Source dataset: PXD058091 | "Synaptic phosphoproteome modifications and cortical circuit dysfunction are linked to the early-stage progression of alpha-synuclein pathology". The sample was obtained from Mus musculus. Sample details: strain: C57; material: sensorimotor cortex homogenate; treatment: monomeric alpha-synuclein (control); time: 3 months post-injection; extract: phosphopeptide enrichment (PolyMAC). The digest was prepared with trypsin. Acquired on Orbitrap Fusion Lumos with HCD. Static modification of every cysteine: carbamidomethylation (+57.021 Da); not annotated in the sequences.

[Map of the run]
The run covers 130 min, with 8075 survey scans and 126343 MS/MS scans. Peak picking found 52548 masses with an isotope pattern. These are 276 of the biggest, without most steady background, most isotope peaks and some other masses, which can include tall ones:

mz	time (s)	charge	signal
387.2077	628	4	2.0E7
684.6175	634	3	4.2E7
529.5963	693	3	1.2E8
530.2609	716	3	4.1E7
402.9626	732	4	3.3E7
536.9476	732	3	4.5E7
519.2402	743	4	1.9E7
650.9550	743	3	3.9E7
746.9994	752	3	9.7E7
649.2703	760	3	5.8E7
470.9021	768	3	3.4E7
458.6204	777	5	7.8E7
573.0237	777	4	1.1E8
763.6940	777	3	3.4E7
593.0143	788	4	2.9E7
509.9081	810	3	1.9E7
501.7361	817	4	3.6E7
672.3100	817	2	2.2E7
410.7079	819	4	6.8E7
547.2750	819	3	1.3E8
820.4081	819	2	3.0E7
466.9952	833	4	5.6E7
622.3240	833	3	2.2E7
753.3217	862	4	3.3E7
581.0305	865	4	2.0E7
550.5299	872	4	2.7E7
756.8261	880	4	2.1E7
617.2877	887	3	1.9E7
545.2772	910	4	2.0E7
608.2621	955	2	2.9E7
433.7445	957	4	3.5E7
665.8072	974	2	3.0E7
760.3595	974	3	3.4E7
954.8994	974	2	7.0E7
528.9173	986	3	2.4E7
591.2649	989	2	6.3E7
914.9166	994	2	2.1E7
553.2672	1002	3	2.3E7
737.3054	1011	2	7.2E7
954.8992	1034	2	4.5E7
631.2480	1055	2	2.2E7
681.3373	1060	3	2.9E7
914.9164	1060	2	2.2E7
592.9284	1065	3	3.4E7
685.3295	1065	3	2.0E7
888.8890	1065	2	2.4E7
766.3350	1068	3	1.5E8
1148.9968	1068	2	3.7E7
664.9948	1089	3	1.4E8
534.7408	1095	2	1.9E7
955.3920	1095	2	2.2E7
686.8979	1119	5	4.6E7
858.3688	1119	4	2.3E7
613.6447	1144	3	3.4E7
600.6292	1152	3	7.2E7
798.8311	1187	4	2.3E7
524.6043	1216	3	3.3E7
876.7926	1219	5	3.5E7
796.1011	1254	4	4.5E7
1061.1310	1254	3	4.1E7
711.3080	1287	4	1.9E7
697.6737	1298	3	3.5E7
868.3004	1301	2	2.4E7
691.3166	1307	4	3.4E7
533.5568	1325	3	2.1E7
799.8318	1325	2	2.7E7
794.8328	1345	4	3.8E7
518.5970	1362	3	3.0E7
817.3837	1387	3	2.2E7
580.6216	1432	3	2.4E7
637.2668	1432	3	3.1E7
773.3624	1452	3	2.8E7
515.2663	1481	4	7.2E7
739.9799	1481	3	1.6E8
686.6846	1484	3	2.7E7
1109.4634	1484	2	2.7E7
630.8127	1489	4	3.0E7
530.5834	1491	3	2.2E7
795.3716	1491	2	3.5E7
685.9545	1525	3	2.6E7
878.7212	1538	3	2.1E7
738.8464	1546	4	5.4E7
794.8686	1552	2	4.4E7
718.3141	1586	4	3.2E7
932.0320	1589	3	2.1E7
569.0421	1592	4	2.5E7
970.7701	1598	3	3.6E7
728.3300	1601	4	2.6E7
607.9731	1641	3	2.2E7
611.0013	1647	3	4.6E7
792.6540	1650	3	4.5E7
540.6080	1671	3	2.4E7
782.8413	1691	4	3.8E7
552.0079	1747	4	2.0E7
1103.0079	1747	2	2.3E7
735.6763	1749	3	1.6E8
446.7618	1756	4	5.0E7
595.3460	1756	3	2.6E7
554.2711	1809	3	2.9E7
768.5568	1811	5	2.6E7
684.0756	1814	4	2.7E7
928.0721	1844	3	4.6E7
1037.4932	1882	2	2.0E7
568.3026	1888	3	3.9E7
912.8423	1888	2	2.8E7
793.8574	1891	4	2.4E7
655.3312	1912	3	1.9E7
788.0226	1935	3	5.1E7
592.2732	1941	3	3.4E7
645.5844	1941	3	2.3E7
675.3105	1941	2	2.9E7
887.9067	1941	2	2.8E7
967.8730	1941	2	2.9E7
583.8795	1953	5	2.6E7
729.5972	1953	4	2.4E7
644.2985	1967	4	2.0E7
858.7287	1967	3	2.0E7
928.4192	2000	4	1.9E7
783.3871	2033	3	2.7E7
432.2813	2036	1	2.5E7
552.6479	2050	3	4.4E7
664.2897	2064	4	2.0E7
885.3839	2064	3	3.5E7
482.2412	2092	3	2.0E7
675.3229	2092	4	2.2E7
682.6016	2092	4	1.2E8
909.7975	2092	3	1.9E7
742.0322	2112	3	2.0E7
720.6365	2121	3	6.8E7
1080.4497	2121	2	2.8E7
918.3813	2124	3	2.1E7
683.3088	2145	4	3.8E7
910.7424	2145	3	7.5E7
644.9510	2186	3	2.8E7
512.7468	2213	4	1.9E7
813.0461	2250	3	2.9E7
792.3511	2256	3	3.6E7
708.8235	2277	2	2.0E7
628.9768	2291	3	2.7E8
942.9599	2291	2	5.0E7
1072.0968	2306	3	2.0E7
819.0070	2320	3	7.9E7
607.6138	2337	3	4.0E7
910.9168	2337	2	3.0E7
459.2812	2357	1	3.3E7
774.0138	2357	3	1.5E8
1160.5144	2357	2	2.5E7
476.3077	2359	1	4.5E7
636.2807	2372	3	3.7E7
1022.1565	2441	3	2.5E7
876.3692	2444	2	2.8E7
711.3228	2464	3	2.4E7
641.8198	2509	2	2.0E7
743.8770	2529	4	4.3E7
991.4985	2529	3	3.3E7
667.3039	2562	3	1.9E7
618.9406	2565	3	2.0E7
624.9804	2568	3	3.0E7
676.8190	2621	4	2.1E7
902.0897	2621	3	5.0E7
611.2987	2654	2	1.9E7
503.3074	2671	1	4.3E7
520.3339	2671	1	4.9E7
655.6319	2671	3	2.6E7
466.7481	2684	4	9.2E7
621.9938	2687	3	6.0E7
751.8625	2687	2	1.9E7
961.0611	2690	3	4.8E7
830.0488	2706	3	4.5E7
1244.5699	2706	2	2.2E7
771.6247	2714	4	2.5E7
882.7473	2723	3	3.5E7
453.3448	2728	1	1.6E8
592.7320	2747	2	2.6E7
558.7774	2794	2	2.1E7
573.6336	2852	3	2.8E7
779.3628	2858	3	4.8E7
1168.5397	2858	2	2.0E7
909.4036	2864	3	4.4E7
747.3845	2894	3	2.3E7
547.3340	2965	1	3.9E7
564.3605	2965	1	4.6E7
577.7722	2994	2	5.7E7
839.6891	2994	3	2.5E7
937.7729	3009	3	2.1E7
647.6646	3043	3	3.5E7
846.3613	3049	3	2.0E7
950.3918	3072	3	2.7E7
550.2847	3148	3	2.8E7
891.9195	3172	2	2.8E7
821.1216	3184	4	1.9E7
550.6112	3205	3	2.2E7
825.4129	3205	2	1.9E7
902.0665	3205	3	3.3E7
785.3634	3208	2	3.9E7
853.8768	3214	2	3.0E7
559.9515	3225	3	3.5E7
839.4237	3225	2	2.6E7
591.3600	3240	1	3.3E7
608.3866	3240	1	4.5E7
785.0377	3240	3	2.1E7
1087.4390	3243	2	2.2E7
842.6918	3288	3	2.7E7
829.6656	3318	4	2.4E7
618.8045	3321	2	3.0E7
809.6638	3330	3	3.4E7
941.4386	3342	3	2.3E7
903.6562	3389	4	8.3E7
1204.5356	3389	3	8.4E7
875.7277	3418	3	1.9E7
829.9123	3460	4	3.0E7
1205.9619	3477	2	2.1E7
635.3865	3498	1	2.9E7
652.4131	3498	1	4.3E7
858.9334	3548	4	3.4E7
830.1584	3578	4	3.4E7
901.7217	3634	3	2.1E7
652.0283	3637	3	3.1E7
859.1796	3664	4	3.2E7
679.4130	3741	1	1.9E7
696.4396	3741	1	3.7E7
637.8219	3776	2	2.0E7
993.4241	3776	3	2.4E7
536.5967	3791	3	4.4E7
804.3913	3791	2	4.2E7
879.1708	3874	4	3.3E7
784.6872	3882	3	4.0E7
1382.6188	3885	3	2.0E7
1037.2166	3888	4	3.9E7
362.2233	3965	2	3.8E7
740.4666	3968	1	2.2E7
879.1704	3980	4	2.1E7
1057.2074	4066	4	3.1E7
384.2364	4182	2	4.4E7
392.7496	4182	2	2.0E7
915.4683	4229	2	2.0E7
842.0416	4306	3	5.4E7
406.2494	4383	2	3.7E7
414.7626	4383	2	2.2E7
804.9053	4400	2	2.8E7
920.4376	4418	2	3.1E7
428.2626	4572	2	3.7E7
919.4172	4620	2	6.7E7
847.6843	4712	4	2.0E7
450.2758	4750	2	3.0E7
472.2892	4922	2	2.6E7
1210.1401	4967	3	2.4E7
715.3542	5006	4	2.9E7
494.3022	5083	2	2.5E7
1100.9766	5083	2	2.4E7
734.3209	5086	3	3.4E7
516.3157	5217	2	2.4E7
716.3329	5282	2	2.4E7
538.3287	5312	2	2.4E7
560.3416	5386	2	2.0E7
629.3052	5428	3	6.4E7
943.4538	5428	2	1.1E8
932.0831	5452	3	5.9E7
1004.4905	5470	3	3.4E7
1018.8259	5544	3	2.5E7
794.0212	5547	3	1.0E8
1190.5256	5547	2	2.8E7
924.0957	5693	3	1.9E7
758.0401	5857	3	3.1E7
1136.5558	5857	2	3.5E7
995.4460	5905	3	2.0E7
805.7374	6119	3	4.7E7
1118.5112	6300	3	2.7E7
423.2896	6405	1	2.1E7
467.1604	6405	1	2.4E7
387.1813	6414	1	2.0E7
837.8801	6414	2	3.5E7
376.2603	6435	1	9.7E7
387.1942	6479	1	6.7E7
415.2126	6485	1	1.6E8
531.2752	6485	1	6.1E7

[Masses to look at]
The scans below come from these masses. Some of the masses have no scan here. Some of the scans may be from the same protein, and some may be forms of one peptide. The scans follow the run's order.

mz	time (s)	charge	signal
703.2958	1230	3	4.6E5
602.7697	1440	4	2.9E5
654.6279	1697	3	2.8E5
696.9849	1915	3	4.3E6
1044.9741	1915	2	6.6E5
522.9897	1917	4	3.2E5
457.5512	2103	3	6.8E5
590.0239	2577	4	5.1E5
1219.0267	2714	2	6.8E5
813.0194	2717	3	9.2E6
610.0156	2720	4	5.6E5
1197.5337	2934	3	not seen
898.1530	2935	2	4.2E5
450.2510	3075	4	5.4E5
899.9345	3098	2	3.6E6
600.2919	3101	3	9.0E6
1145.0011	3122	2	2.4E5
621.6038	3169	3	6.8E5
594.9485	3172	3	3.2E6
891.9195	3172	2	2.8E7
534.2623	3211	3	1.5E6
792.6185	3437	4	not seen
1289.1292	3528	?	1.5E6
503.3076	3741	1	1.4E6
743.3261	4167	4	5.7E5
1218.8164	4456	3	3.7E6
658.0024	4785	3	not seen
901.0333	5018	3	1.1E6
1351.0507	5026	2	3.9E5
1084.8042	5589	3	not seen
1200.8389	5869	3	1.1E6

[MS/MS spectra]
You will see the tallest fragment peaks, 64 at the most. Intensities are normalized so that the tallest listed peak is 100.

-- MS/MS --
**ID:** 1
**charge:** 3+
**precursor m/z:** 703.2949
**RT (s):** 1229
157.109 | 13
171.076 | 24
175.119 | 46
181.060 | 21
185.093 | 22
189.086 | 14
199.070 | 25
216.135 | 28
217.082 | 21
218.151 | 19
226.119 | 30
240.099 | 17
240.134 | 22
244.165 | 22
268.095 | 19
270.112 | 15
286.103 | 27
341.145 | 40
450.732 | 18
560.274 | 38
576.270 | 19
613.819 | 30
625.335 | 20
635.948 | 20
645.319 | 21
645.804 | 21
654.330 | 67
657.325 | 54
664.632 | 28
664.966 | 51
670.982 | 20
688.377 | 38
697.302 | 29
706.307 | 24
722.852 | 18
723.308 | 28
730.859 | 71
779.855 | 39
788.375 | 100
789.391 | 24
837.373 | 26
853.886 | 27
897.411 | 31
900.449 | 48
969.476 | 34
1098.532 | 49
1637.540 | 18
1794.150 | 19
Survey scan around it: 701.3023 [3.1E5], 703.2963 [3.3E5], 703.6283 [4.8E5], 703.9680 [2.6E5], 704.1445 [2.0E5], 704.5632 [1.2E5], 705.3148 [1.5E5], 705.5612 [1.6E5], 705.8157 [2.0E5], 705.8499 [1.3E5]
Putative peptide: ESSMDFSKES[Phospho]PDKQQER (high, 99%)
Source protein: Unconventional myosin-IXa (Myo9a, Q8C170)
Peak labels: 157.109 (y1-H2O); 175.119 (y1); 189.086 (a2); 199.070 (b2-H2O); 216.135 (int SK); 217.082 (b2); 286.103 (b3-H2O); 450.732 (y7²⁺); 560.274 (y4); 613.819 (y10-H3PO4²⁺); 657.325 (y11-H3PO4²⁺); 688.377 (y5); 697.302 (prec-H2O³⁺); 706.307 (y11²⁺); 730.859 (y12-H3PO4²⁺); 779.855 (y12²⁺); 788.375 (y13-H3PO4²⁺); 837.373 (y13²⁺); 853.886 (b15-H3PO4²⁺); 897.411 (y15-H3PO4²⁺); 900.449 (y7); 969.476 (y8-H3PO4); 1098.532 (y9-H3PO4)

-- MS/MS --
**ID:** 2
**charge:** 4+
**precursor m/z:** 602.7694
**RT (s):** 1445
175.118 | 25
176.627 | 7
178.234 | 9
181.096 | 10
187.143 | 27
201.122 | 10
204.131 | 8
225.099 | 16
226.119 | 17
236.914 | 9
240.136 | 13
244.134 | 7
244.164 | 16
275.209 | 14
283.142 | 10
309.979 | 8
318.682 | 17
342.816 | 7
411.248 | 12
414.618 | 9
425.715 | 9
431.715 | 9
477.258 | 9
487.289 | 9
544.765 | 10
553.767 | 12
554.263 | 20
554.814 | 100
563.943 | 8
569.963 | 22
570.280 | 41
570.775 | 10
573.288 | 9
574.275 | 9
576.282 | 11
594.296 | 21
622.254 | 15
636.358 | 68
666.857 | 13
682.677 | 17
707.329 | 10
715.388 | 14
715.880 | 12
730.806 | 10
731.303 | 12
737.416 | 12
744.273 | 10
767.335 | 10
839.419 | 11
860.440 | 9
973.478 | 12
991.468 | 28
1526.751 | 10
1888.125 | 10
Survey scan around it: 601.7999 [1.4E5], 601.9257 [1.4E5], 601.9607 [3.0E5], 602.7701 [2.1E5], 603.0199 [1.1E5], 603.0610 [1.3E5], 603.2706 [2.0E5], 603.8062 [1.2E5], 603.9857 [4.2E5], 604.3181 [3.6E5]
Putative peptide: SHS[Phospho]RQAS[Phospho]TDAGTAGALTPQHVR (very low, 20%); SHSRQAS[Phospho]TDAGT[Phospho]AGALTPQHVR (very low, 15%); SHSRQAS[Phospho]T[Phospho]DAGTAGALTPQHVR (very low, 15%); SHS[Phospho]RQAST[Phospho]DAGTAGALTPQHVR (very low, 15%)
Source protein: Transcriptional coactivator YAP1 (Yap1, P46938), if the peptide is right
Peak labels (best match): 175.118 (y1); 225.099 (b2); 318.682 (y5²⁺); 411.248 (y3); 636.358 (y5); 730.806 (b15-H3PO4²⁺); 731.303 (b15-H3PO4²⁺ M+1); 737.416 (y6); 744.273 (b14²⁺)

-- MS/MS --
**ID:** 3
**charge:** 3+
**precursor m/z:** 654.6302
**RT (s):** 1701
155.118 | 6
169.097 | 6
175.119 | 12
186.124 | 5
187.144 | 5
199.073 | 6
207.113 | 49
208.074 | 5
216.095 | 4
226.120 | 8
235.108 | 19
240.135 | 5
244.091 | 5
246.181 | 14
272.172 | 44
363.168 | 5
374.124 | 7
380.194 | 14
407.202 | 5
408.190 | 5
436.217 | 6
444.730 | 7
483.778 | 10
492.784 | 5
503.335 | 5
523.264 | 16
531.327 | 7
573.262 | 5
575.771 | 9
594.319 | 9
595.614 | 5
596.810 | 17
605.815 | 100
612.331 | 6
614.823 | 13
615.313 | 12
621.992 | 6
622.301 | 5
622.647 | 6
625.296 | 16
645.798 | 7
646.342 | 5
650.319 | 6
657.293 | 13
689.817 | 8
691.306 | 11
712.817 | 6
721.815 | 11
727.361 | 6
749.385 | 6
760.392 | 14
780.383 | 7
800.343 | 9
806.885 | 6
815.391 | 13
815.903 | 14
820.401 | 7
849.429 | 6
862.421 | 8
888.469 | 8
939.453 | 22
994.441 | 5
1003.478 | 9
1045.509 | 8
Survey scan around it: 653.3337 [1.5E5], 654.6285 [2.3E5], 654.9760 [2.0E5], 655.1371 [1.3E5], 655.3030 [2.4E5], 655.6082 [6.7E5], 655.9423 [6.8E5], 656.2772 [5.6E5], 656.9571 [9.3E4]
Putative peptide: no confident match

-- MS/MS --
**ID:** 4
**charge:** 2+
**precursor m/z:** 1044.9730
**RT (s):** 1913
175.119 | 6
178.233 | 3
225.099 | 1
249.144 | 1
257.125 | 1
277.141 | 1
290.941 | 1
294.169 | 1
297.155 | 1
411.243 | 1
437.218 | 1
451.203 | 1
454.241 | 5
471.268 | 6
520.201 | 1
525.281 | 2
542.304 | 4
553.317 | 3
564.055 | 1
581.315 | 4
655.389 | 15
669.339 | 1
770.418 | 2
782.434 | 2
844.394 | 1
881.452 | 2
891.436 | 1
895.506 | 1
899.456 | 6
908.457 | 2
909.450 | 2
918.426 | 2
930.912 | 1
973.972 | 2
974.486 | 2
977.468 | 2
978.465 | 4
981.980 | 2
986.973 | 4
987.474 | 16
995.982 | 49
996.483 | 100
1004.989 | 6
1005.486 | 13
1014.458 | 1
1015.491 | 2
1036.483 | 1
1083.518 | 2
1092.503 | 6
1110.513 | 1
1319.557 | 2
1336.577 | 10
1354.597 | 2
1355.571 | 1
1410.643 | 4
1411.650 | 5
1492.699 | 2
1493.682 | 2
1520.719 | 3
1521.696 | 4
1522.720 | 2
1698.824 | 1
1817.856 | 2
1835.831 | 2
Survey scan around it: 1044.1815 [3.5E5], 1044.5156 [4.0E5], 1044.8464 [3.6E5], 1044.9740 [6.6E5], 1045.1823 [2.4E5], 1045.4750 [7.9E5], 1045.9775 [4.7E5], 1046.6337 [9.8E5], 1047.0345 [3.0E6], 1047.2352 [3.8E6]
Putative peptide: RHSSLPTES[Phospho]DEDIAPAQR (high, 99%)
Source protein: AP-3 complex subunit delta-1 (Ap3d1, O54774)
Peak labels: 175.119 (y1); 225.099 (int HS); 277.141 (b2-NH3); 294.169 (b2); 297.155 (int PAQ); 451.203 (b4-NH3); 454.241 (y4-NH3); 471.268 (y4); 525.281 (y5-NH3); 542.304 (y5); 553.317 (a5); 581.315 (b5); 655.389 (y6); 770.418 (y7); 881.452 (y8-H2O); 891.436 (b8-NH3); 899.456 (y8); 908.457 (b8); 995.982 (prec-H3PO4²⁺); 996.483 (prec-H3PO4²⁺ M+1); 1092.503 (b10-H3PO4); 1336.577 (b12-H3PO4); 1410.643 (y13-H3PO4); 1411.650 (y13-H3PO4 M+1)

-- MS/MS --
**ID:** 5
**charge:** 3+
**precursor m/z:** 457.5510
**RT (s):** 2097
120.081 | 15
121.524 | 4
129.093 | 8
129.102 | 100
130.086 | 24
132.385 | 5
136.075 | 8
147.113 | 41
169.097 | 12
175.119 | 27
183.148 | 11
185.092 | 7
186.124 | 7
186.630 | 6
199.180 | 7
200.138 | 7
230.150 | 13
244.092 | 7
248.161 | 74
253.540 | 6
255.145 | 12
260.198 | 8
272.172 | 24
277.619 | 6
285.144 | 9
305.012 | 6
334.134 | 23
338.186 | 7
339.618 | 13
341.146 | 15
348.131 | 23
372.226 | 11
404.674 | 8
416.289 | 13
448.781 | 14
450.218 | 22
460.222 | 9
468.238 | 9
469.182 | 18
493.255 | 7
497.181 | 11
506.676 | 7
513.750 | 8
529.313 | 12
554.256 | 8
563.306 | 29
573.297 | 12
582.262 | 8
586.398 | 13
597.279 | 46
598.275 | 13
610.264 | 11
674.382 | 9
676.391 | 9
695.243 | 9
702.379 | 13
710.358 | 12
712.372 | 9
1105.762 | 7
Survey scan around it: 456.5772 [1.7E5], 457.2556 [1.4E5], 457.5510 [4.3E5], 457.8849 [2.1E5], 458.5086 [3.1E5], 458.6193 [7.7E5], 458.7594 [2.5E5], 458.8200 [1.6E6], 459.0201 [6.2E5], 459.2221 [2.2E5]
Putative peptide: KS[Phospho]FDHLISDTK (high, 99%)
Source protein: Neurofibromin (Nf1, Q04690)
Peak labels: 120.081 (imm(F)); 129.102 (y1-H2O); 130.086 (y1-NH3); 147.113 (y1); 230.150 (y2-H2O); 248.161 (y2); 339.618 (b5-NH3²⁺); 348.131 (b5²⁺); 404.674 (b6²⁺); 450.218 (y4); 460.222 (b4-H3PO4); 563.306 (y5); 597.279 (b5-H3PO4); 676.391 (y6); 710.358 (b6-H3PO4)

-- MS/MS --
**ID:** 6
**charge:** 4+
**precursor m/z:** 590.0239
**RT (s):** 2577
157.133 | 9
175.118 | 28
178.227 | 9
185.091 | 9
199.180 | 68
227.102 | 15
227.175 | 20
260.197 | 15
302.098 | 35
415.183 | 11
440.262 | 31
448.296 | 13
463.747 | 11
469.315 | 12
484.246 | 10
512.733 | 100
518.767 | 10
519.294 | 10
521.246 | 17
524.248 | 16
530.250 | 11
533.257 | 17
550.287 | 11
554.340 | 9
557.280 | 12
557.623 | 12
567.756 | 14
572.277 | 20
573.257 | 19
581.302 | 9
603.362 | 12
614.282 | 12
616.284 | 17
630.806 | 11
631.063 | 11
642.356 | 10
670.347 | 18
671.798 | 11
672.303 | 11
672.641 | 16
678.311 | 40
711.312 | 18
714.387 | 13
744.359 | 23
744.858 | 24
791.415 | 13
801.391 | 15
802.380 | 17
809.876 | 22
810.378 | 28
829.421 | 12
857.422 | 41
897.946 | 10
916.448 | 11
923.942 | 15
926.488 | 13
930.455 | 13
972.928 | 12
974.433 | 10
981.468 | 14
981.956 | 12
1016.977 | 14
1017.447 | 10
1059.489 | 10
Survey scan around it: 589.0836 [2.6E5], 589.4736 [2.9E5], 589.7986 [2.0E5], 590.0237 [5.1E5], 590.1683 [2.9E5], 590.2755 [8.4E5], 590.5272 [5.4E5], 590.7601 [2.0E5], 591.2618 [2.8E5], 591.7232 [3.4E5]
Putative peptide: IIADDLMKQGDEES[Phospho]ENSVKR (medium, 80%); IIADDLMKQGDEESENS[Phospho]VKR (very low, 10%)
Source protein: Adenylate cyclase type 9 (Adcy9, P51830)
Peak labels (best match): 175.118 (y1); 199.180 (a2); 227.175 (b2); 302.098 (int ADD); 415.183 (int IADD); 530.250 (y9-H3PO4²⁺); 603.362 (y5); 616.284 (y11-H3PO4²⁺); 714.387 (y6-H2O); 744.359 (y13-H3PO4²⁺); 744.858 (y13-H3PO4²⁺ M+1); 809.876 (y14-H3PO4²⁺); 810.378 (y14-H3PO4²⁺ M+1); 923.942 (y16-H3PO4²⁺); 930.455 (y8-H3PO4); 972.928 (y16²⁺); 1016.977 (y18-H3PO4²⁺); 1059.489 (y9-H3PO4)

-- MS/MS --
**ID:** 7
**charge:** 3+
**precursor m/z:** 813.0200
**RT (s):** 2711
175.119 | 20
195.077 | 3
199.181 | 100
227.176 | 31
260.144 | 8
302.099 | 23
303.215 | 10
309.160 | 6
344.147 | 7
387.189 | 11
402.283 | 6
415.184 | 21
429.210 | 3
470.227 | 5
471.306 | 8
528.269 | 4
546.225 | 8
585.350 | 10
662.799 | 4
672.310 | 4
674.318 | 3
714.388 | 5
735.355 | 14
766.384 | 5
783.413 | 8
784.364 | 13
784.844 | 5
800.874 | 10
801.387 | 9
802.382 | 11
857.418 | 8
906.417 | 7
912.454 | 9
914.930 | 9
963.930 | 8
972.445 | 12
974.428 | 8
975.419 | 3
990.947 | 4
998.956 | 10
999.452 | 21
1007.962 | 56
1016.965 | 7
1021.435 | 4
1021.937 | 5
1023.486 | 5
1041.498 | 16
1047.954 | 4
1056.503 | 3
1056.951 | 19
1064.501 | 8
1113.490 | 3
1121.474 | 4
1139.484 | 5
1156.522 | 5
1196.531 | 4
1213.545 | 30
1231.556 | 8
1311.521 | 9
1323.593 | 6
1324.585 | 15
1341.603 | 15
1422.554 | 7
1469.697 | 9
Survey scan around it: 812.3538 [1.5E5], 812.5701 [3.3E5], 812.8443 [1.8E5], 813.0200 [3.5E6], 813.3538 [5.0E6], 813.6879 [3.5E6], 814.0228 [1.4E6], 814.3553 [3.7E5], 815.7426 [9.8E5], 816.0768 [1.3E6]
Putative peptide: IIADDLMKQGDEES[Phospho]ENS[Phospho]VKR (high, 99%)
Source protein: Adenylate cyclase type 9 (Adcy9, P51830)
Peak labels: 175.119 (y1); 199.181 (a2); 227.176 (b2); 302.099 (int ADD); 303.215 (y2); 344.147 (int DDL); 402.283 (y3); 415.184 (int IADD); 429.210 (int KQGD); 471.306 (y4-H3PO4); 528.269 (b5); 585.350 (y5-H3PO4); 714.388 (y6-H3PO4); 1021.435 (y17-H3PO4²⁺); 1021.937 (y17-H3PO4²⁺ M+1); 1056.951 (y18-H3PO4²⁺); 1113.490 (y19-H3PO4²⁺); 1139.484 (y9-H3PO4); 1311.521 (y11-H3PO4)

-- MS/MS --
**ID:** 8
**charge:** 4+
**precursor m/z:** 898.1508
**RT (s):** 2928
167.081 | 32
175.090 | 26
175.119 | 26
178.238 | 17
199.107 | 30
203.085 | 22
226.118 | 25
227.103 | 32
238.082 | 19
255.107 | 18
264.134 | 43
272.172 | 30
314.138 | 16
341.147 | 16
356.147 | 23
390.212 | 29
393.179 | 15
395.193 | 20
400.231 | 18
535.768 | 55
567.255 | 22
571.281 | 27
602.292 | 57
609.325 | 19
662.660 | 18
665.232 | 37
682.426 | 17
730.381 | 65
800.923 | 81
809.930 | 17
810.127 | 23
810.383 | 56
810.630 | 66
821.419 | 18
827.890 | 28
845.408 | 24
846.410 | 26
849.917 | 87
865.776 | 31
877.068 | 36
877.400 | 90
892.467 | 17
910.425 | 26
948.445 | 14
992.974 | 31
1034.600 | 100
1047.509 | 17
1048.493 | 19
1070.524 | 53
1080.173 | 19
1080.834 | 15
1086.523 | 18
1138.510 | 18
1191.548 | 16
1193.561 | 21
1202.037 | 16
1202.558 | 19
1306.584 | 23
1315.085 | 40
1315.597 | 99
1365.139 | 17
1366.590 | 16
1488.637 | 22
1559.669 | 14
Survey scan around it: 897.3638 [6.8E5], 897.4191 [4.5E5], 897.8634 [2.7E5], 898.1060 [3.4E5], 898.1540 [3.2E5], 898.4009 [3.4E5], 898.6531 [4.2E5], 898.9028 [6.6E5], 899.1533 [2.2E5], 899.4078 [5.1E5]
Putative peptide: GQS[Phospho]PPESVVPEESSDVREGCLEAPQDKPDQSR (medium, 80%); GQSPPES[Phospho]VVPEESSDVREGCLEAPQDKPDQSR (very low, 10%)
Source protein: Serine/threonine-protein kinase LMTK2 (Lmtk2, Q3TYD6)
Peak labels (best match): 175.119 (y1); 255.107 (b3-H3PO4); 341.147 (int PQD); 356.147 (int PEE); 390.212 (y3); 535.768 (y9²⁺); 571.281 (y10²⁺); 602.292 (y5); 609.325 (int PPESVV); 730.381 (y6); 810.127 (y29⁴⁺); 810.383 (y29⁴⁺ M+1); 810.630 (y29⁴⁺ M+2); 845.408 (y7); 846.410 (y7 M+1); 877.068 (y23³⁺); 877.400 (y23³⁺ M+1); 992.974 (y17²⁺); 1070.524 (y9); 1202.037 (y21²⁺); 1306.584 (y23-NH3²⁺); 1315.085 (y23²⁺); 1315.597 (y23²⁺ M+1)

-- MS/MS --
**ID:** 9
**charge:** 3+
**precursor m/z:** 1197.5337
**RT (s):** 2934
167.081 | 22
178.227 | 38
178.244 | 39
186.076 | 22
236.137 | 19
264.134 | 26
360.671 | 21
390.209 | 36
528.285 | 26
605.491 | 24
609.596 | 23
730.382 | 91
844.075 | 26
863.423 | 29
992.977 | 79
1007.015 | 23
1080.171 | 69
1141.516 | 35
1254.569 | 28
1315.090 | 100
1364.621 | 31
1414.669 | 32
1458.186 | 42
Putative peptide: GQS[Phospho]PPESVVPEESSDVREGCLEAPQDKPDQSR picked at isotope +1 (low, 50%); GQSPPES[Phospho]VVPEESSDVREGCLEAPQDKPDQSR picked at isotope +1 (very low, 10%)
Source protein: Serine/threonine-protein kinase LMTK2 (Lmtk2, Q3TYD6), if the peptide is right
Peak labels (best match): 390.209 (y3); 730.382 (y6); 863.423 (b9-H3PO4); 992.977 (y17²⁺); 1315.090 (y23²⁺); 1364.621 (y24²⁺)

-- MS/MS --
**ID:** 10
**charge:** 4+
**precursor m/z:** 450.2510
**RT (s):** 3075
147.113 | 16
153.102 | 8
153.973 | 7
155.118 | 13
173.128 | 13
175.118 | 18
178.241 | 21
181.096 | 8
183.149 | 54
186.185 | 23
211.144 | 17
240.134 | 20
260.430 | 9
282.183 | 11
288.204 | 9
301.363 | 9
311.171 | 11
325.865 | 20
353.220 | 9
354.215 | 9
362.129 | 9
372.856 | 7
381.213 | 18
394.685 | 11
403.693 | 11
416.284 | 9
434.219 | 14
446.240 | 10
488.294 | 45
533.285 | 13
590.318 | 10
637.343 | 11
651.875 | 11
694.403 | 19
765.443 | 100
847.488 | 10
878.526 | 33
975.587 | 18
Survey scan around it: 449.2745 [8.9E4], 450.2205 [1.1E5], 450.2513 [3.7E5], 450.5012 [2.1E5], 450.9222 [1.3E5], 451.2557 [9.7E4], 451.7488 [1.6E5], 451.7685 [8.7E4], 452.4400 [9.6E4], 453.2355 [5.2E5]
Putative peptide: KS[Phospho]SIQKAPIAFRPFK (low, 55%); KSS[Phospho]IQKAPIAFRPFK (very low, 35%)
Source protein: Adenylate cyclase type 9 (Adcy9, P51830)
Peak labels (best match): 147.113 (y1); 183.149 (int PI-CO); 211.144 (int PI); 282.183 (int API); 325.865 (y8³⁺); 353.220 (int APIA); 403.693 (b7-NH3²⁺); 488.294 (y8²⁺); 694.403 (y5); 765.443 (y6); 878.526 (y7); 975.587 (y8)

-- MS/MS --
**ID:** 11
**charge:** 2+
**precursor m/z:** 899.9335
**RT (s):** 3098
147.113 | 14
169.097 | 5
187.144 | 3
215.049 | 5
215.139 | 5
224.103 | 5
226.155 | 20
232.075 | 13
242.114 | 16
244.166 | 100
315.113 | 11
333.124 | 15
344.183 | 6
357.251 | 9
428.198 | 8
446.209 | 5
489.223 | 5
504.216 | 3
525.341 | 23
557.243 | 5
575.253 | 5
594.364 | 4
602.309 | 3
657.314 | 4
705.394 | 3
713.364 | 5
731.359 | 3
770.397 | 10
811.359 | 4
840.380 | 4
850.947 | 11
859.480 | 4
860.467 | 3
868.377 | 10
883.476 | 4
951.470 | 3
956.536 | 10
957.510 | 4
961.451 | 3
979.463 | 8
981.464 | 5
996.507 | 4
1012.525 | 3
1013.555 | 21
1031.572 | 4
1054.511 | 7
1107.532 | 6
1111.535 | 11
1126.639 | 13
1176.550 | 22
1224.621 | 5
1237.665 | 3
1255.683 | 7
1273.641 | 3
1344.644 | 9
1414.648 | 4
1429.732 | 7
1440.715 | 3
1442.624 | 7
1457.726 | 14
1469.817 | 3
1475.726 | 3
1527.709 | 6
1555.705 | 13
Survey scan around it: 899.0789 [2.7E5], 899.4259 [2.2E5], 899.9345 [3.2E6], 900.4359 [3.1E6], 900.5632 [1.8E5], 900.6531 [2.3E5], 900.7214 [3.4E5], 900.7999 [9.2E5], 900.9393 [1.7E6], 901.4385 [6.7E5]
Putative peptide: ACTLELGPHQS[Phospho]PALPK (high, 99%)
Source protein: FERM, ARHGEF and pleckstrin domain-containing protein 1 (Farp1, F8VPU2)
Peak labels: 147.113 (y1); 169.097 (int PA); 187.144 (int TL-CO); 215.139 (int TL); 226.155 (y2-H2O); 232.075 (b2); 244.166 (y2); 315.113 (b3-H2O); 333.124 (b3); 344.183 (int TLE); 357.251 (y3); 428.198 (b4-H2O); 446.209 (b4); 504.216 (int CTLE); 525.341 (y5); 557.243 (b5-H2O); 575.253 (b5); 594.364 (y6-H3PO4); 850.947 (prec-H3PO4²⁺); 859.480 (y8-H3PO4); 951.470 (a9); 956.536 (y9-H3PO4); 961.451 (b9-H2O); 979.463 (b9); 1013.555 (y10-H3PO4); 1054.511 (y9); 1107.532 (b10); 1111.535 (y10); 1126.639 (y11-H3PO4); 1176.550 (b11-H3PO4); 1224.621 (y11); 1255.683 (y12-H3PO4); 1344.644 (b13-H3PO4); 1442.624 (b13); 1457.726 (b14-H3PO4); 1469.817 (y14-H3PO4); 1527.709 (a14); 1555.705 (b14)

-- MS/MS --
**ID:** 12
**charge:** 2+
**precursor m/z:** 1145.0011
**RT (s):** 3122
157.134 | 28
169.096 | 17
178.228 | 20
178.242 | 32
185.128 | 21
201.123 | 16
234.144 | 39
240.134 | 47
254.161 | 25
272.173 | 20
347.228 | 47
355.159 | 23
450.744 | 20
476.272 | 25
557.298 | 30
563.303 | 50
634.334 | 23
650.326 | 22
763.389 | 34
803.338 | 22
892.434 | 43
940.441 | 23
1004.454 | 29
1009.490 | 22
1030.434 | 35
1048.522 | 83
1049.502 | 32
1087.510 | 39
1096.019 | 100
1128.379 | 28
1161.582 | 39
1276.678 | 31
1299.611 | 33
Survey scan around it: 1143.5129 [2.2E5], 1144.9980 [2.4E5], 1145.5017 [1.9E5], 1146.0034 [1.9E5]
Putative peptide: AIEKDS[Phospho]CEDIGVEEASELSK (high, 99%)
Source protein: Adenylate cyclase type 9 (Adcy9, P51830)
Peak labels: 157.134 (a2); 185.128 (b2); 201.123 (int LS); 234.144 (y2); 347.228 (y3); 476.272 (y4); 557.298 (b5); 563.303 (y5); 634.334 (y6); 763.389 (y7); 892.434 (y8); 1030.434 (b9-H3PO4); 1048.522 (y10); 1096.019 (prec-H3PO4²⁺); 1128.379 (b9); 1161.582 (y11); 1299.611 (b12-H3PO4)

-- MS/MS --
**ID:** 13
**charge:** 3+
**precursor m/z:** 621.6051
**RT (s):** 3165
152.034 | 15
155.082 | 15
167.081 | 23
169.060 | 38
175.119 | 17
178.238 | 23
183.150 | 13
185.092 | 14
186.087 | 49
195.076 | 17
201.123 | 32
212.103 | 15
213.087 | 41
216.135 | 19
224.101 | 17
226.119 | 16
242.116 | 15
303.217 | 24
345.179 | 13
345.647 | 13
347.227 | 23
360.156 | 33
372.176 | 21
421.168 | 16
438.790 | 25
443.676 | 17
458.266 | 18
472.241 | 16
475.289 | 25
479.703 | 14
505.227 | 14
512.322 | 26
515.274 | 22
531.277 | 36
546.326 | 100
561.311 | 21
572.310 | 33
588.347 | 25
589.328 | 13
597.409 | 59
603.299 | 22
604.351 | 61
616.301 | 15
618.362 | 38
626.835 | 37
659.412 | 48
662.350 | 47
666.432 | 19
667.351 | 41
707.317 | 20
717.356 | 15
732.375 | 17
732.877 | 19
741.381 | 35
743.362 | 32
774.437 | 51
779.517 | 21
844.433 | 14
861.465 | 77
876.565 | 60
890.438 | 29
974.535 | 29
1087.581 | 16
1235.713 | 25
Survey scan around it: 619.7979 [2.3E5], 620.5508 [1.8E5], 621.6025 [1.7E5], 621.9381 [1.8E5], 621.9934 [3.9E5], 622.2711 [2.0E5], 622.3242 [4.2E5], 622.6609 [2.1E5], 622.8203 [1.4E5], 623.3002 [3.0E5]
Putative peptide: GQGTAS[Phospho]PGS[Phospho]VSDLAQTVK (low, 60%); GQGT[Phospho]AS[Phospho]PGSVSDLAQTVK (very low, 25%); GQGT[Phospho]ASPGS[Phospho]VSDLAQTVK (very low, 5%)
Source protein: Adenylate cyclase type 9 (Adcy9, P51830)
Peak labels (best match): 169.060 (b2-NH3); 186.087 (b2); 347.227 (y3); 458.266 (y4-NH3); 475.289 (y4); 546.326 (y5); 659.412 (y6); 774.437 (y7); 844.433 (y8-NH3); 861.465 (y8)

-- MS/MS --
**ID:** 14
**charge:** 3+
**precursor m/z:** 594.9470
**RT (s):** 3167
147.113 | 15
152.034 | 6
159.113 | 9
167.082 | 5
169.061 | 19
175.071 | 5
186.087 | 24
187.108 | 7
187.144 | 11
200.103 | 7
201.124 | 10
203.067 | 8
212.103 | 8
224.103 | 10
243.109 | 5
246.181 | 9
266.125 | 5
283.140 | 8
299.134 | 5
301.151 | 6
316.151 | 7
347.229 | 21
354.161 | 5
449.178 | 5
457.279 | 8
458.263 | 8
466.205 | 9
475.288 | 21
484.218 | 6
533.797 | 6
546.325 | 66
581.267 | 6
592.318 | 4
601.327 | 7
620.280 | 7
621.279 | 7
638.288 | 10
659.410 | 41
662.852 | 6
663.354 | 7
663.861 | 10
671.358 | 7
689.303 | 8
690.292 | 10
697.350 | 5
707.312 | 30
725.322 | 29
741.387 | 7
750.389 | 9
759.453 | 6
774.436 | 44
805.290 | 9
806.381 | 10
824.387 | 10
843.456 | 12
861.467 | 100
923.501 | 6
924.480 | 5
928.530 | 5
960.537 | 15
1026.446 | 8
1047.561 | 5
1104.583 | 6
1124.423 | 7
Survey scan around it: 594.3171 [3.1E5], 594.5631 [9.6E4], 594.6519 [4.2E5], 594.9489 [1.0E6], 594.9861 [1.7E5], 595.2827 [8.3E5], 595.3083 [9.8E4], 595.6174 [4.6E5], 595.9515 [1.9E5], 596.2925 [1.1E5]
Putative peptide: GQGTAS[Phospho]PGSVSDLAQTVK (fairly high, 90%); GQGT[Phospho]ASPGSVSDLAQTVK (very low, 5%)
Source protein: Adenylate cyclase type 9 (Adcy9, P51830)
Peak labels (best match): 147.113 (y1); 159.113 (int SV-CO); 169.061 (b2-NH3); 175.071 (int SD-CO); 186.087 (b2); 187.108 (int SV); 200.103 (int AQ); 201.124 (int TV); 203.067 (int SD); 243.109 (b3); 246.181 (y2); 283.140 (int AQT-H2O); 301.151 (int AQT); 316.151 (int SDL); 347.229 (y3); 457.279 (y4-H2O); 458.263 (y4-NH3); 475.288 (y4); 484.218 (b6-H3PO4); 546.325 (y5); 581.267 (b7-H3PO4); 592.318 (y12-H2O²⁺); 601.327 (y12²⁺); 638.288 (b8-H3PO4); 659.410 (y6); 671.358 (y14-H3PO4²⁺); 725.322 (b9-H3PO4); 750.389 (y16-H3PO4²⁺); 774.436 (y7); 805.290 (b9-H2O); 824.387 (b10-H3PO4); 843.456 (y8-H2O); 861.467 (y8); 960.537 (y9); 1026.446 (b12-H3PO4); 1047.561 (y10); 1104.583 (y11); 1124.423 (b12)

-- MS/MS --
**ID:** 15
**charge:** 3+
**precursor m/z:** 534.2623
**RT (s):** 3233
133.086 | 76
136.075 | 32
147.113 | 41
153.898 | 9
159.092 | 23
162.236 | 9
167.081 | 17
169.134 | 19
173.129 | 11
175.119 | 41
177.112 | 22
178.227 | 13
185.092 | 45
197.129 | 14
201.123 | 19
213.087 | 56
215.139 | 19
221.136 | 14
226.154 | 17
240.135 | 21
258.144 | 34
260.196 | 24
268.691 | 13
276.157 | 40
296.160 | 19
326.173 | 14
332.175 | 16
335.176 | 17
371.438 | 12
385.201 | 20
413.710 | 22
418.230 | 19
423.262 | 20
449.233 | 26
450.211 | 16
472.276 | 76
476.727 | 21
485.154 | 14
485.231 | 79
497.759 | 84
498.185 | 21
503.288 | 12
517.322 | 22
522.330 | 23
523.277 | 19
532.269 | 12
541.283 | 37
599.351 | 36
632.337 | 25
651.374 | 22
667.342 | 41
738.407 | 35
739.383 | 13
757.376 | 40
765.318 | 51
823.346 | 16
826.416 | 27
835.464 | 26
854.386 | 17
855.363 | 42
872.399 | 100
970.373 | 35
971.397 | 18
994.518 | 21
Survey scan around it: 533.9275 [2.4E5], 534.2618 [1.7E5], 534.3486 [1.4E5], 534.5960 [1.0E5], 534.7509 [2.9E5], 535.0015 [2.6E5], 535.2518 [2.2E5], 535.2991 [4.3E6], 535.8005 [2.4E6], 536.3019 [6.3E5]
Putative peptide: SGS[Phospho]PKLDPSEVYLK picked at isotope +1 (medium, 70%); S[Phospho]GSPKLDPSEVYLK picked at isotope +1 (very low, 25%)
Source protein: Membrane-associated guanylate kinase, WW and PDZ domain-containing protein 3 (Magi3, Q9EQJ9)
Peak labels (best match): 136.075 (imm(Y)); 147.113 (y1); 260.196 (y2); 418.230 (y7²⁺); 423.262 (y3); 522.330 (y4); 523.277 (y9-H2O²⁺); 651.374 (y5); 667.342 (b7-H3PO4); 738.407 (y6); 765.318 (b7); 835.464 (y7)

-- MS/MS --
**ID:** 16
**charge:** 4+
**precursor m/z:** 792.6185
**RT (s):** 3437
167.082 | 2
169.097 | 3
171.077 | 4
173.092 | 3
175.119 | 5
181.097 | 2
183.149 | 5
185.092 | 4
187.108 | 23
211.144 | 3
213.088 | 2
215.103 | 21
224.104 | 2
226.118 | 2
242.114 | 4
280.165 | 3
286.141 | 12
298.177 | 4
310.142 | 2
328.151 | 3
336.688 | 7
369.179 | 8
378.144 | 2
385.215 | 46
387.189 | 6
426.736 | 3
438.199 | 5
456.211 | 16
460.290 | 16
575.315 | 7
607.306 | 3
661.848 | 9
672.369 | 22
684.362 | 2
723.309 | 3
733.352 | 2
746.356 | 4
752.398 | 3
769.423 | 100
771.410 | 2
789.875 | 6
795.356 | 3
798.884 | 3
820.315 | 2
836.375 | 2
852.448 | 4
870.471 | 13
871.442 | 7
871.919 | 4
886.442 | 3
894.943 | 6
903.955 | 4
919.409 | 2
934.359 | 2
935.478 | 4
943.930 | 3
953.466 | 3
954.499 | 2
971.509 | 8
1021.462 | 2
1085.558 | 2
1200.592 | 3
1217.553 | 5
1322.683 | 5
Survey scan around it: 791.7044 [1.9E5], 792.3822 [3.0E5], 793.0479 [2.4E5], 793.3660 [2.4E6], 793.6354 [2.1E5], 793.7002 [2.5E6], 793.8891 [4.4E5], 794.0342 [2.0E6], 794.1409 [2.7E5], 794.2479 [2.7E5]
Putative peptide: M[Oxidation]KGQCEKCQEILSVDCSTNNPAQANLR (low, 60%)
Source protein: Clusterin (Clu, Q06890), if the peptide is right
Peak labels: 167.082 (b3²⁺); 175.119 (y1); 336.688 (y6²⁺); 385.215 (y7²⁺); 672.369 (y6); 752.398 (y7-NH3); 769.423 (y7)

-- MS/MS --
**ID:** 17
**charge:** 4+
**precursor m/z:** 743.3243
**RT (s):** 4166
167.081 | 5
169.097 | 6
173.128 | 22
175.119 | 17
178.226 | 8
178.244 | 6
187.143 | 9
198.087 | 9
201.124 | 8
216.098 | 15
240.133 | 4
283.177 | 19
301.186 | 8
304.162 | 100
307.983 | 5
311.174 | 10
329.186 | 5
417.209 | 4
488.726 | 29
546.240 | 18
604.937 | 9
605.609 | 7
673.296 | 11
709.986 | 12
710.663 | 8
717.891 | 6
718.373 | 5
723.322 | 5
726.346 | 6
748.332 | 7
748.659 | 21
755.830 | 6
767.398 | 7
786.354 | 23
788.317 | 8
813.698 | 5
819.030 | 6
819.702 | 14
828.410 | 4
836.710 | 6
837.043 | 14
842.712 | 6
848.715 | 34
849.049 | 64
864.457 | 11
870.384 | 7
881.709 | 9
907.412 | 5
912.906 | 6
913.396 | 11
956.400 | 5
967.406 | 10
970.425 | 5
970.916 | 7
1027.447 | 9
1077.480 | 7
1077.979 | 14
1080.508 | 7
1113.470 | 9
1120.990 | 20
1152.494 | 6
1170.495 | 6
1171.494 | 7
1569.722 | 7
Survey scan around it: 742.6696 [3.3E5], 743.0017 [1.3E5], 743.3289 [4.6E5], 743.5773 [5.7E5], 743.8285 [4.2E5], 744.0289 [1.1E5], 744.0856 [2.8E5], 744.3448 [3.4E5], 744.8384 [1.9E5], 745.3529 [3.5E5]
Putative peptide: AGSISTLDS[Phospho]LDFARYSDDGNRETDER (very low, 35%); AGSISTLDSLDFARYS[Phospho]DDGNRETDER (very low, 20%); AGSISTLDSLDFARY[Phospho]SDDGNRETDER (very low, 20%); AGSIS[Phospho]TLDSLDFARYSDDGNRETDER (very low, 5%)
Source protein: RAB11-binding protein RELCH (Relch, Q148V7), if the peptide is right
Peak labels (best match): 175.119 (y1); 198.087 (b3-H2O); 216.098 (b3); 301.186 (a4); 304.162 (y2); 311.174 (b4-H2O); 329.186 (b4); 488.726 (y8²⁺); 546.240 (y9²⁺); 1113.470 (y18²⁺); 1152.494 (b21-H2O²⁺)

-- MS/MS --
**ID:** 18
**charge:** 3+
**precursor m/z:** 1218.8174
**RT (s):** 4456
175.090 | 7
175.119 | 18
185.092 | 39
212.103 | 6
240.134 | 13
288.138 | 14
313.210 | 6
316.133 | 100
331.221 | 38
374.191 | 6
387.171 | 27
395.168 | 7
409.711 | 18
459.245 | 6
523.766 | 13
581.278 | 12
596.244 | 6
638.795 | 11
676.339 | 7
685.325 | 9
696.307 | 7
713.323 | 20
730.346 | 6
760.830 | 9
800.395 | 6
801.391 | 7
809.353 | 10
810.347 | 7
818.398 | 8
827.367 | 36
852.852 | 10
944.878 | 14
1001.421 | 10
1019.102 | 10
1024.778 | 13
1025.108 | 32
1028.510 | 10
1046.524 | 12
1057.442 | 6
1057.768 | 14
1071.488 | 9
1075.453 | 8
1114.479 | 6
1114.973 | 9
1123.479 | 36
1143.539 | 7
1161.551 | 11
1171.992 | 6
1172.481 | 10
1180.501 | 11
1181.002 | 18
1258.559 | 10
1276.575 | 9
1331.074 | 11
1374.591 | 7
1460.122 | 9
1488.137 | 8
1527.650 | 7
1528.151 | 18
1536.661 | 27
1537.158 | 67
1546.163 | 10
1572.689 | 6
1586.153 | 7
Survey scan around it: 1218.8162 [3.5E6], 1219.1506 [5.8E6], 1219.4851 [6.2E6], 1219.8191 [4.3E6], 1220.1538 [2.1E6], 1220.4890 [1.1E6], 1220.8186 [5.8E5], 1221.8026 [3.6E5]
Putative peptide: [Acetyl]-AAMAPGGGGSGSGVNPFLS[Phospho]DS[Phospho]DEDDDEVAATEDRR (low, 55%); [Acetyl]-AAMAPGGGGS[Phospho]GSGVNPFLSDS[Phospho]DEDDDEVAATEDRR (very low, 15%); [Acetyl]-AAMAPGGGGSGS[Phospho]GVNPFLSDS[Phospho]DEDDDEVAATEDRR (very low, 15%)
Source protein: RAB11-binding protein RELCH (Relch, Q148V7)
Peak labels (best match): 175.119 (y1); 185.092 (b2); 212.103 (int NP); 288.138 (a3); 313.210 (y2-H2O); 316.133 (b3); 331.221 (y2); 374.191 (y6²⁺); 387.171 (b4); 409.711 (y7²⁺); 459.245 (y8²⁺); 523.766 (y9²⁺); 581.278 (y10²⁺); 638.795 (y11²⁺); 676.339 (y5); 696.307 (y12²⁺); 730.346 (y6-NH3); 760.830 (y13²⁺); 800.395 (y7-H2O); 801.391 (y7-NH3); 852.852 (y15-H3PO4²⁺); 1028.510 (y9-H2O); 1046.524 (y9); 1143.539 (y10-H2O); 1161.551 (y10); 1258.559 (y11-H2O); 1276.575 (y11); 1374.591 (y12-NH3)

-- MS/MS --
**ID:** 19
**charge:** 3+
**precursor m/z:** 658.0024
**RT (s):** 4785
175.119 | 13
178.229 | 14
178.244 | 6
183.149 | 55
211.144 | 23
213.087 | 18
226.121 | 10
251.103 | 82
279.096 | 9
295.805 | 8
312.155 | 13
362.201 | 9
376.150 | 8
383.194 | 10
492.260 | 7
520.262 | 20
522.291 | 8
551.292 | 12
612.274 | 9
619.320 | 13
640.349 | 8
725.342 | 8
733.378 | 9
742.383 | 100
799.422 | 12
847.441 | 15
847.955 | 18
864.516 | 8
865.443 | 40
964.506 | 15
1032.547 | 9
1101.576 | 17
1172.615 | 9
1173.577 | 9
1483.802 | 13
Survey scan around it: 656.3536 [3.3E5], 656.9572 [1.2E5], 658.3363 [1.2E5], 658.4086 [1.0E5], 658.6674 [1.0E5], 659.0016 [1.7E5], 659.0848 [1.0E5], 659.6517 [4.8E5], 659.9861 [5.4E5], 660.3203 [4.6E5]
Putative peptide: DYPLPDVAHVTMLSASQK (fairly high, 90%)
Source protein: Cytochrome c oxidase subunit 4 isoform 1, mitochondrial (Cox4i1, P19783)
Peak labels: 183.149 (int PL-CO); 211.144 (int PL); 213.087 (int PD); 251.103 (a2); 279.096 (b2); 312.155 (int PDV); 362.201 (y3); 376.150 (b3); 383.194 (int PDVA); 522.291 (int PLPDV); 551.292 (y10²⁺); 619.320 (int PDVAHV); 733.378 (y14-H2O²⁺); 742.383 (y14²⁺); 847.441 (y16²⁺); 865.443 (y8); 964.506 (y9); 1101.576 (y10); 1172.615 (y11)

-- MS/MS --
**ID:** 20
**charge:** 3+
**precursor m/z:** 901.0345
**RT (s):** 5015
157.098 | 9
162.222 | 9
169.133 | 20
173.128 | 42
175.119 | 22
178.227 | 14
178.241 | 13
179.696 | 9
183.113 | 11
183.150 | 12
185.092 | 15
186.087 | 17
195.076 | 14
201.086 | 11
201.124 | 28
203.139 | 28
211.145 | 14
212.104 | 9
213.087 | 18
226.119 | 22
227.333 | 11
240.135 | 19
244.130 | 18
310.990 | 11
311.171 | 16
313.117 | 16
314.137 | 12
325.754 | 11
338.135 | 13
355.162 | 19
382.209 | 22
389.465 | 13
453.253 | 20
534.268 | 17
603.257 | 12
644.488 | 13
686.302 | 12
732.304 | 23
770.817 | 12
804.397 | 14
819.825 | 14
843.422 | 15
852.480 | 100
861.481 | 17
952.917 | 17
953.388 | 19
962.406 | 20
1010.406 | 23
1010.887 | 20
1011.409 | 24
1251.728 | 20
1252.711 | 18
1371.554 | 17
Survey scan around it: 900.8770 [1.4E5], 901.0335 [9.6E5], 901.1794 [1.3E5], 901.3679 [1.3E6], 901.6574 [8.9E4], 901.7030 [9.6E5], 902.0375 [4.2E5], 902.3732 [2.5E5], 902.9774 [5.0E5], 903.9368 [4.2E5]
Putative peptide: DKEETEGNES[Phospho]SEATS[Phospho]PVNAIYSLA (very low, 15%); DKEETEGNESS[Phospho]EATS[Phospho]PVNAIYSLA (very low, 15%); DKEETEGNESSEATS[Phospho]PVNAIYS[Phospho]LA (very low, 5%); DKEETEGNESSEAT[Phospho]S[Phospho]PVNAIYSLA (very low, 5%)
Source protein: Neurofascin (Nfasc, Q810U3), if the peptide is right
Peak labels (best match): 203.139 (y2); 226.119 (b2-H2O); 244.130 (b2); 355.162 (b3-H2O); 603.257 (b5); 732.304 (b6)

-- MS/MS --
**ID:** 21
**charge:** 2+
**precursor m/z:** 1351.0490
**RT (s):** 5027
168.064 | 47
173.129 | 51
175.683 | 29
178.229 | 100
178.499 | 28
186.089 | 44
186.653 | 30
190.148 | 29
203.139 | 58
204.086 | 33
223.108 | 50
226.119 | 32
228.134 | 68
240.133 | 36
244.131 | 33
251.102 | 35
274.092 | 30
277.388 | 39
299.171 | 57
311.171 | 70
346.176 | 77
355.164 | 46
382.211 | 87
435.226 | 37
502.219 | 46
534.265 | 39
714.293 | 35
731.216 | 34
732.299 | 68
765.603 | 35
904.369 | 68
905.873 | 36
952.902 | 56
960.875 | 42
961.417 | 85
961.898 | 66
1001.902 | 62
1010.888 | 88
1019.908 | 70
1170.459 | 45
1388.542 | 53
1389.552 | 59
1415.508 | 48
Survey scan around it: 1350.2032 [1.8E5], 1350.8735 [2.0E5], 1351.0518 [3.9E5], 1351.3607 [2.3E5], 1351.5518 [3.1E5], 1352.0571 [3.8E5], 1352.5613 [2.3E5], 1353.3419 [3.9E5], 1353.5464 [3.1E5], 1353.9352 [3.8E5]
Putative peptide: DKEETEGNES[Phospho]SEATS[Phospho]PVNAIYSLA (very low, 20%); DKEETEGNES[Phospho]SEATSPVNAIYS[Phospho]LA (very low, 15%); DKEETEGNESSEATS[Phospho]PVNAIYS[Phospho]LA (very low, 15%); DKEETEGNESS[Phospho]EATS[Phospho]PVNAIYSLA (very low, 10%)
Source protein: Neurofascin (Nfasc, Q810U3), if the peptide is right
Peak labels (best match): 203.139 (y2); 226.119 (b2-H2O); 244.131 (b2); 299.171 (int NAI); 311.171 (int PVN); 355.164 (b3-H2O); 382.211 (int PVNA); 435.226 (y4-H2O); 502.219 (b4); 714.293 (b6-H2O); 732.299 (b6); 1388.542 (b13-H3PO4); 1389.552 (b13-H3PO4 M+1); 1415.508 (b12)

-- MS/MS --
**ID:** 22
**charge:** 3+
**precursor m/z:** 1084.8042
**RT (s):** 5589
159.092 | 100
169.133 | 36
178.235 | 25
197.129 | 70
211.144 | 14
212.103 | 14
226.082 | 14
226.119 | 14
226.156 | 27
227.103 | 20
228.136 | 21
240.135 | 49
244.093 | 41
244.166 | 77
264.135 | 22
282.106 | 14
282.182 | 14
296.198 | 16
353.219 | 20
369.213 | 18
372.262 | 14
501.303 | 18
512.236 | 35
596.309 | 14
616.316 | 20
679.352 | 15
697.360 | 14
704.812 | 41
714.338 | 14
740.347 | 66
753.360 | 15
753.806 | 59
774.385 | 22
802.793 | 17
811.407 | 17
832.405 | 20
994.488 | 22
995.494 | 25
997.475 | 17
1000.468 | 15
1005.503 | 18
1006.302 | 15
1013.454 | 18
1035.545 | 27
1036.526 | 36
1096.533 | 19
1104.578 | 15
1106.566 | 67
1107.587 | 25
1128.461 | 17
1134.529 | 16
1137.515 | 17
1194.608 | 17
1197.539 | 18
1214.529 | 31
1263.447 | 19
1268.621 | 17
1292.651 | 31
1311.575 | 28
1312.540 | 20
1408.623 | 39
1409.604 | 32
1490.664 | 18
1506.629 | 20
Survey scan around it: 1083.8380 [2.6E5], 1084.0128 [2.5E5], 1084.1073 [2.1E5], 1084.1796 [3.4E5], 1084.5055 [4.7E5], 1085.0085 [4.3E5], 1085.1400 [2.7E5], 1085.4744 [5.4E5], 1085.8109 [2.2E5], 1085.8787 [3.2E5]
Putative peptide: VPVPEGLDLDAWINEPPS[Phospho]DS[Phospho]ESEDEKPK (medium, 80%); VPVPEGLDLDAWINEPPS[Phospho]DSES[Phospho]EDEKPK (very low, 5%)
Source protein: AP-3 complex subunit delta-1 (Ap3d1, O54774)
Peak labels (best match): 159.092 (imm(W)); 169.133 (a2); 197.129 (b2); 226.156 (y2-H2O); 244.166 (y2); 296.198 (b3); 372.262 (y3); 501.303 (y4); 512.236 (int PEGLD); 753.806 (y13-H3PO4²⁺); 802.793 (y13²⁺); 832.405 (y7); 1035.545 (b10); 1106.566 (b11); 1292.651 (b12)

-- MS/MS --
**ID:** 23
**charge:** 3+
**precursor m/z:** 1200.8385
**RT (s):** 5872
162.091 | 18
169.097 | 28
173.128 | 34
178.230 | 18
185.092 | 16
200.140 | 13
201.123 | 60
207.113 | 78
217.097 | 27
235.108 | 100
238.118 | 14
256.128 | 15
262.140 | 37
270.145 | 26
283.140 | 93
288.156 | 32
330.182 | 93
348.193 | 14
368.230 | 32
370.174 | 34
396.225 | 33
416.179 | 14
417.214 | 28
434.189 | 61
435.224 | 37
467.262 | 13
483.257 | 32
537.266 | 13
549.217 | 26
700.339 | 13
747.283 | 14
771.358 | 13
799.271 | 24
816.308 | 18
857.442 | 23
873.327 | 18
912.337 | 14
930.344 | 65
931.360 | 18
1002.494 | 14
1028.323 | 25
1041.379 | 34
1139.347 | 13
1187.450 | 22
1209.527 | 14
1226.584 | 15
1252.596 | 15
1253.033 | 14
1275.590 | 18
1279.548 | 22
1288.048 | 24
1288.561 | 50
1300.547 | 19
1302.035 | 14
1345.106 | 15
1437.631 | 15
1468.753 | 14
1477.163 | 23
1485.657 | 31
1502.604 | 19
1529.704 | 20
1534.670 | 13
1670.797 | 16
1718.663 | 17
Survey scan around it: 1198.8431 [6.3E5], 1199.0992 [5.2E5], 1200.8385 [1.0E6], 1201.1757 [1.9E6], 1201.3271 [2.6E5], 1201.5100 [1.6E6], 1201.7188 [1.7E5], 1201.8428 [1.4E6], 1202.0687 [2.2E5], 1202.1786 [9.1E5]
Putative peptide: FSISPANIASFSLTHLTDSDIEQGGS[Phospho]S[Phospho]EDGDKD (fairly high, 85%)
Source protein: Serine/threonine-protein kinase LMTK2 (Lmtk2, Q3TYD6)
Peak labels: 207.113 (a2); 217.097 (b2-H2O); 235.108 (b2); 238.118 (int SPA-H2O); 256.128 (int SPA); 262.140 (y2); 270.145 (int SIS-H2O); 283.140 (int PAN); 288.156 (int SIS); 330.182 (b3-H2O); 348.193 (b3); 370.174 (int SPAN); 396.225 (int PANI); 416.179 (y4-H2O); 417.214 (b4-H2O); 434.189 (y4); 435.224 (b4); 467.262 (int PANIA); 549.217 (y5); 747.283 (y7-H3PO4); 1028.323 (y10-H3PO4); 1534.670 (y29-H3PO4²⁺)

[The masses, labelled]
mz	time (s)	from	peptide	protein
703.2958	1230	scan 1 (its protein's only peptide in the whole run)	ESSMDFSKES[Phospho]PDKQQER	Myo9a (rests on one peptide)
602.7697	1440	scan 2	SHS[Phospho]RQAS[Phospho]TDAGTAGALTPQHVR (only a guess)	Yap1, if the peptide is right
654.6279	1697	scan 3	not assigned	-
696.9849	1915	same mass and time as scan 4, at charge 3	RHSSLPTES[Phospho]DEDIAPAQR	Ap3d1
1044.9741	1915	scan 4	RHSSLPTES[Phospho]DEDIAPAQR	Ap3d1
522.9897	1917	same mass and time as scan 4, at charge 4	RHSSLPTES[Phospho]DEDIAPAQR	Ap3d1
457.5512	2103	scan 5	KS[Phospho]FDHLISDTK	Nf1
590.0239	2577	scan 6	IIADDLMKQGDEES[Phospho]ENSVKR (site uncertain)	Adcy9
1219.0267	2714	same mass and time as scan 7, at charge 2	IIADDLMKQGDEES[Phospho]ENS[Phospho]VKR	Adcy9
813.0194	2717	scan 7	IIADDLMKQGDEES[Phospho]ENS[Phospho]VKR	Adcy9
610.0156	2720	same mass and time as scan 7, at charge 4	IIADDLMKQGDEES[Phospho]ENS[Phospho]VKR	Adcy9
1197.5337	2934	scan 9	GQS[Phospho]PPESVVPEESSDVREGCLEAPQDKPDQSR picked at isotope +1 (only a guess)	Lmtk2, if the peptide is right
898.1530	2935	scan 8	GQS[Phospho]PPESVVPEESSDVREGCLEAPQDKPDQSR (site uncertain)	Lmtk2
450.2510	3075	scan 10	KS[Phospho]SIQKAPIAFRPFK (site uncertain)	Adcy9
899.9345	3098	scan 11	ACTLELGPHQS[Phospho]PALPK	Farp1
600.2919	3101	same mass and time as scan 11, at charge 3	ACTLELGPHQS[Phospho]PALPK	Farp1
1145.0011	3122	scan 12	AIEKDS[Phospho]CEDIGVEEASELSK	Adcy9
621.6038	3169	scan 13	GQGTAS[Phospho]PGS[Phospho]VSDLAQTVK (site uncertain)	Adcy9
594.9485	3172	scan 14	GQGTAS[Phospho]PGSVSDLAQTVK (site uncertain)	Adcy9
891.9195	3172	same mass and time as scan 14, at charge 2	GQGTAS[Phospho]PGSVSDLAQTVK (site uncertain)	Adcy9
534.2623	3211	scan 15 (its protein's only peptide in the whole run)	SGS[Phospho]PKLDPSEVYLK picked at isotope +1 (site uncertain)	Magi3 (rests on one peptide)
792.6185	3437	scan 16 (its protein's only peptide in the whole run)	M[Oxidation]KGQCEKCQEILSVDCSTNNPAQANLR (uncertain)	Clu, if the peptide is right (rests on one peptide)
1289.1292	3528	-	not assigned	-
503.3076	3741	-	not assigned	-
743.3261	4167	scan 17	AGSISTLDS[Phospho]LDFARYSDDGNRETDER (only a guess)	Relch, if the peptide is right
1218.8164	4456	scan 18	[Acetyl]-AAMAPGGGGSGSGVNPFLS[Phospho]DS[Phospho]DEDDDEVAATEDRR (site uncertain)	Relch
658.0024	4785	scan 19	DYPLPDVAHVTMLSASQK	Cox4i1
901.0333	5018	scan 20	DKEETEGNES[Phospho]SEATS[Phospho]PVNAIYSLA (only a guess)	Nfasc, if the peptide is right
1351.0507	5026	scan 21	DKEETEGNES[Phospho]SEATS[Phospho]PVNAIYSLA (only a guess)	Nfasc, if the peptide is right
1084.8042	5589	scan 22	VPVPEGLDLDAWINEPPS[Phospho]DS[Phospho]ESEDEKPK (site uncertain)	Ap3d1
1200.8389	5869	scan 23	FSISPANIASFSLTHLTDSDIEQGGS[Phospho]S[Phospho]EDGDKD	Lmtk2

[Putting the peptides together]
- Scans 4 and 22: 2 peptides of AP-3 complex subunit delta-1 (Ap3d1, O54774). These scans cover residues 615-642 and 752-769 of its 1199 residues.
- Scans 6, 7, 10, 12, 13 and 14: 4 peptides of Adenylate cyclase type 9 (Adcy9, P51830). These scans cover residues 341-360, 372-386, 605-622 and 1327-1346 of its 1353 residues.
- Scans 8 and 23: 2 peptides of Serine/threonine-protein kinase LMTK2 (Lmtk2, Q3TYD6). These scans cover residues 1102-1133 and 1439-1471 of its 1471 residues. Scan 9 may belong here too.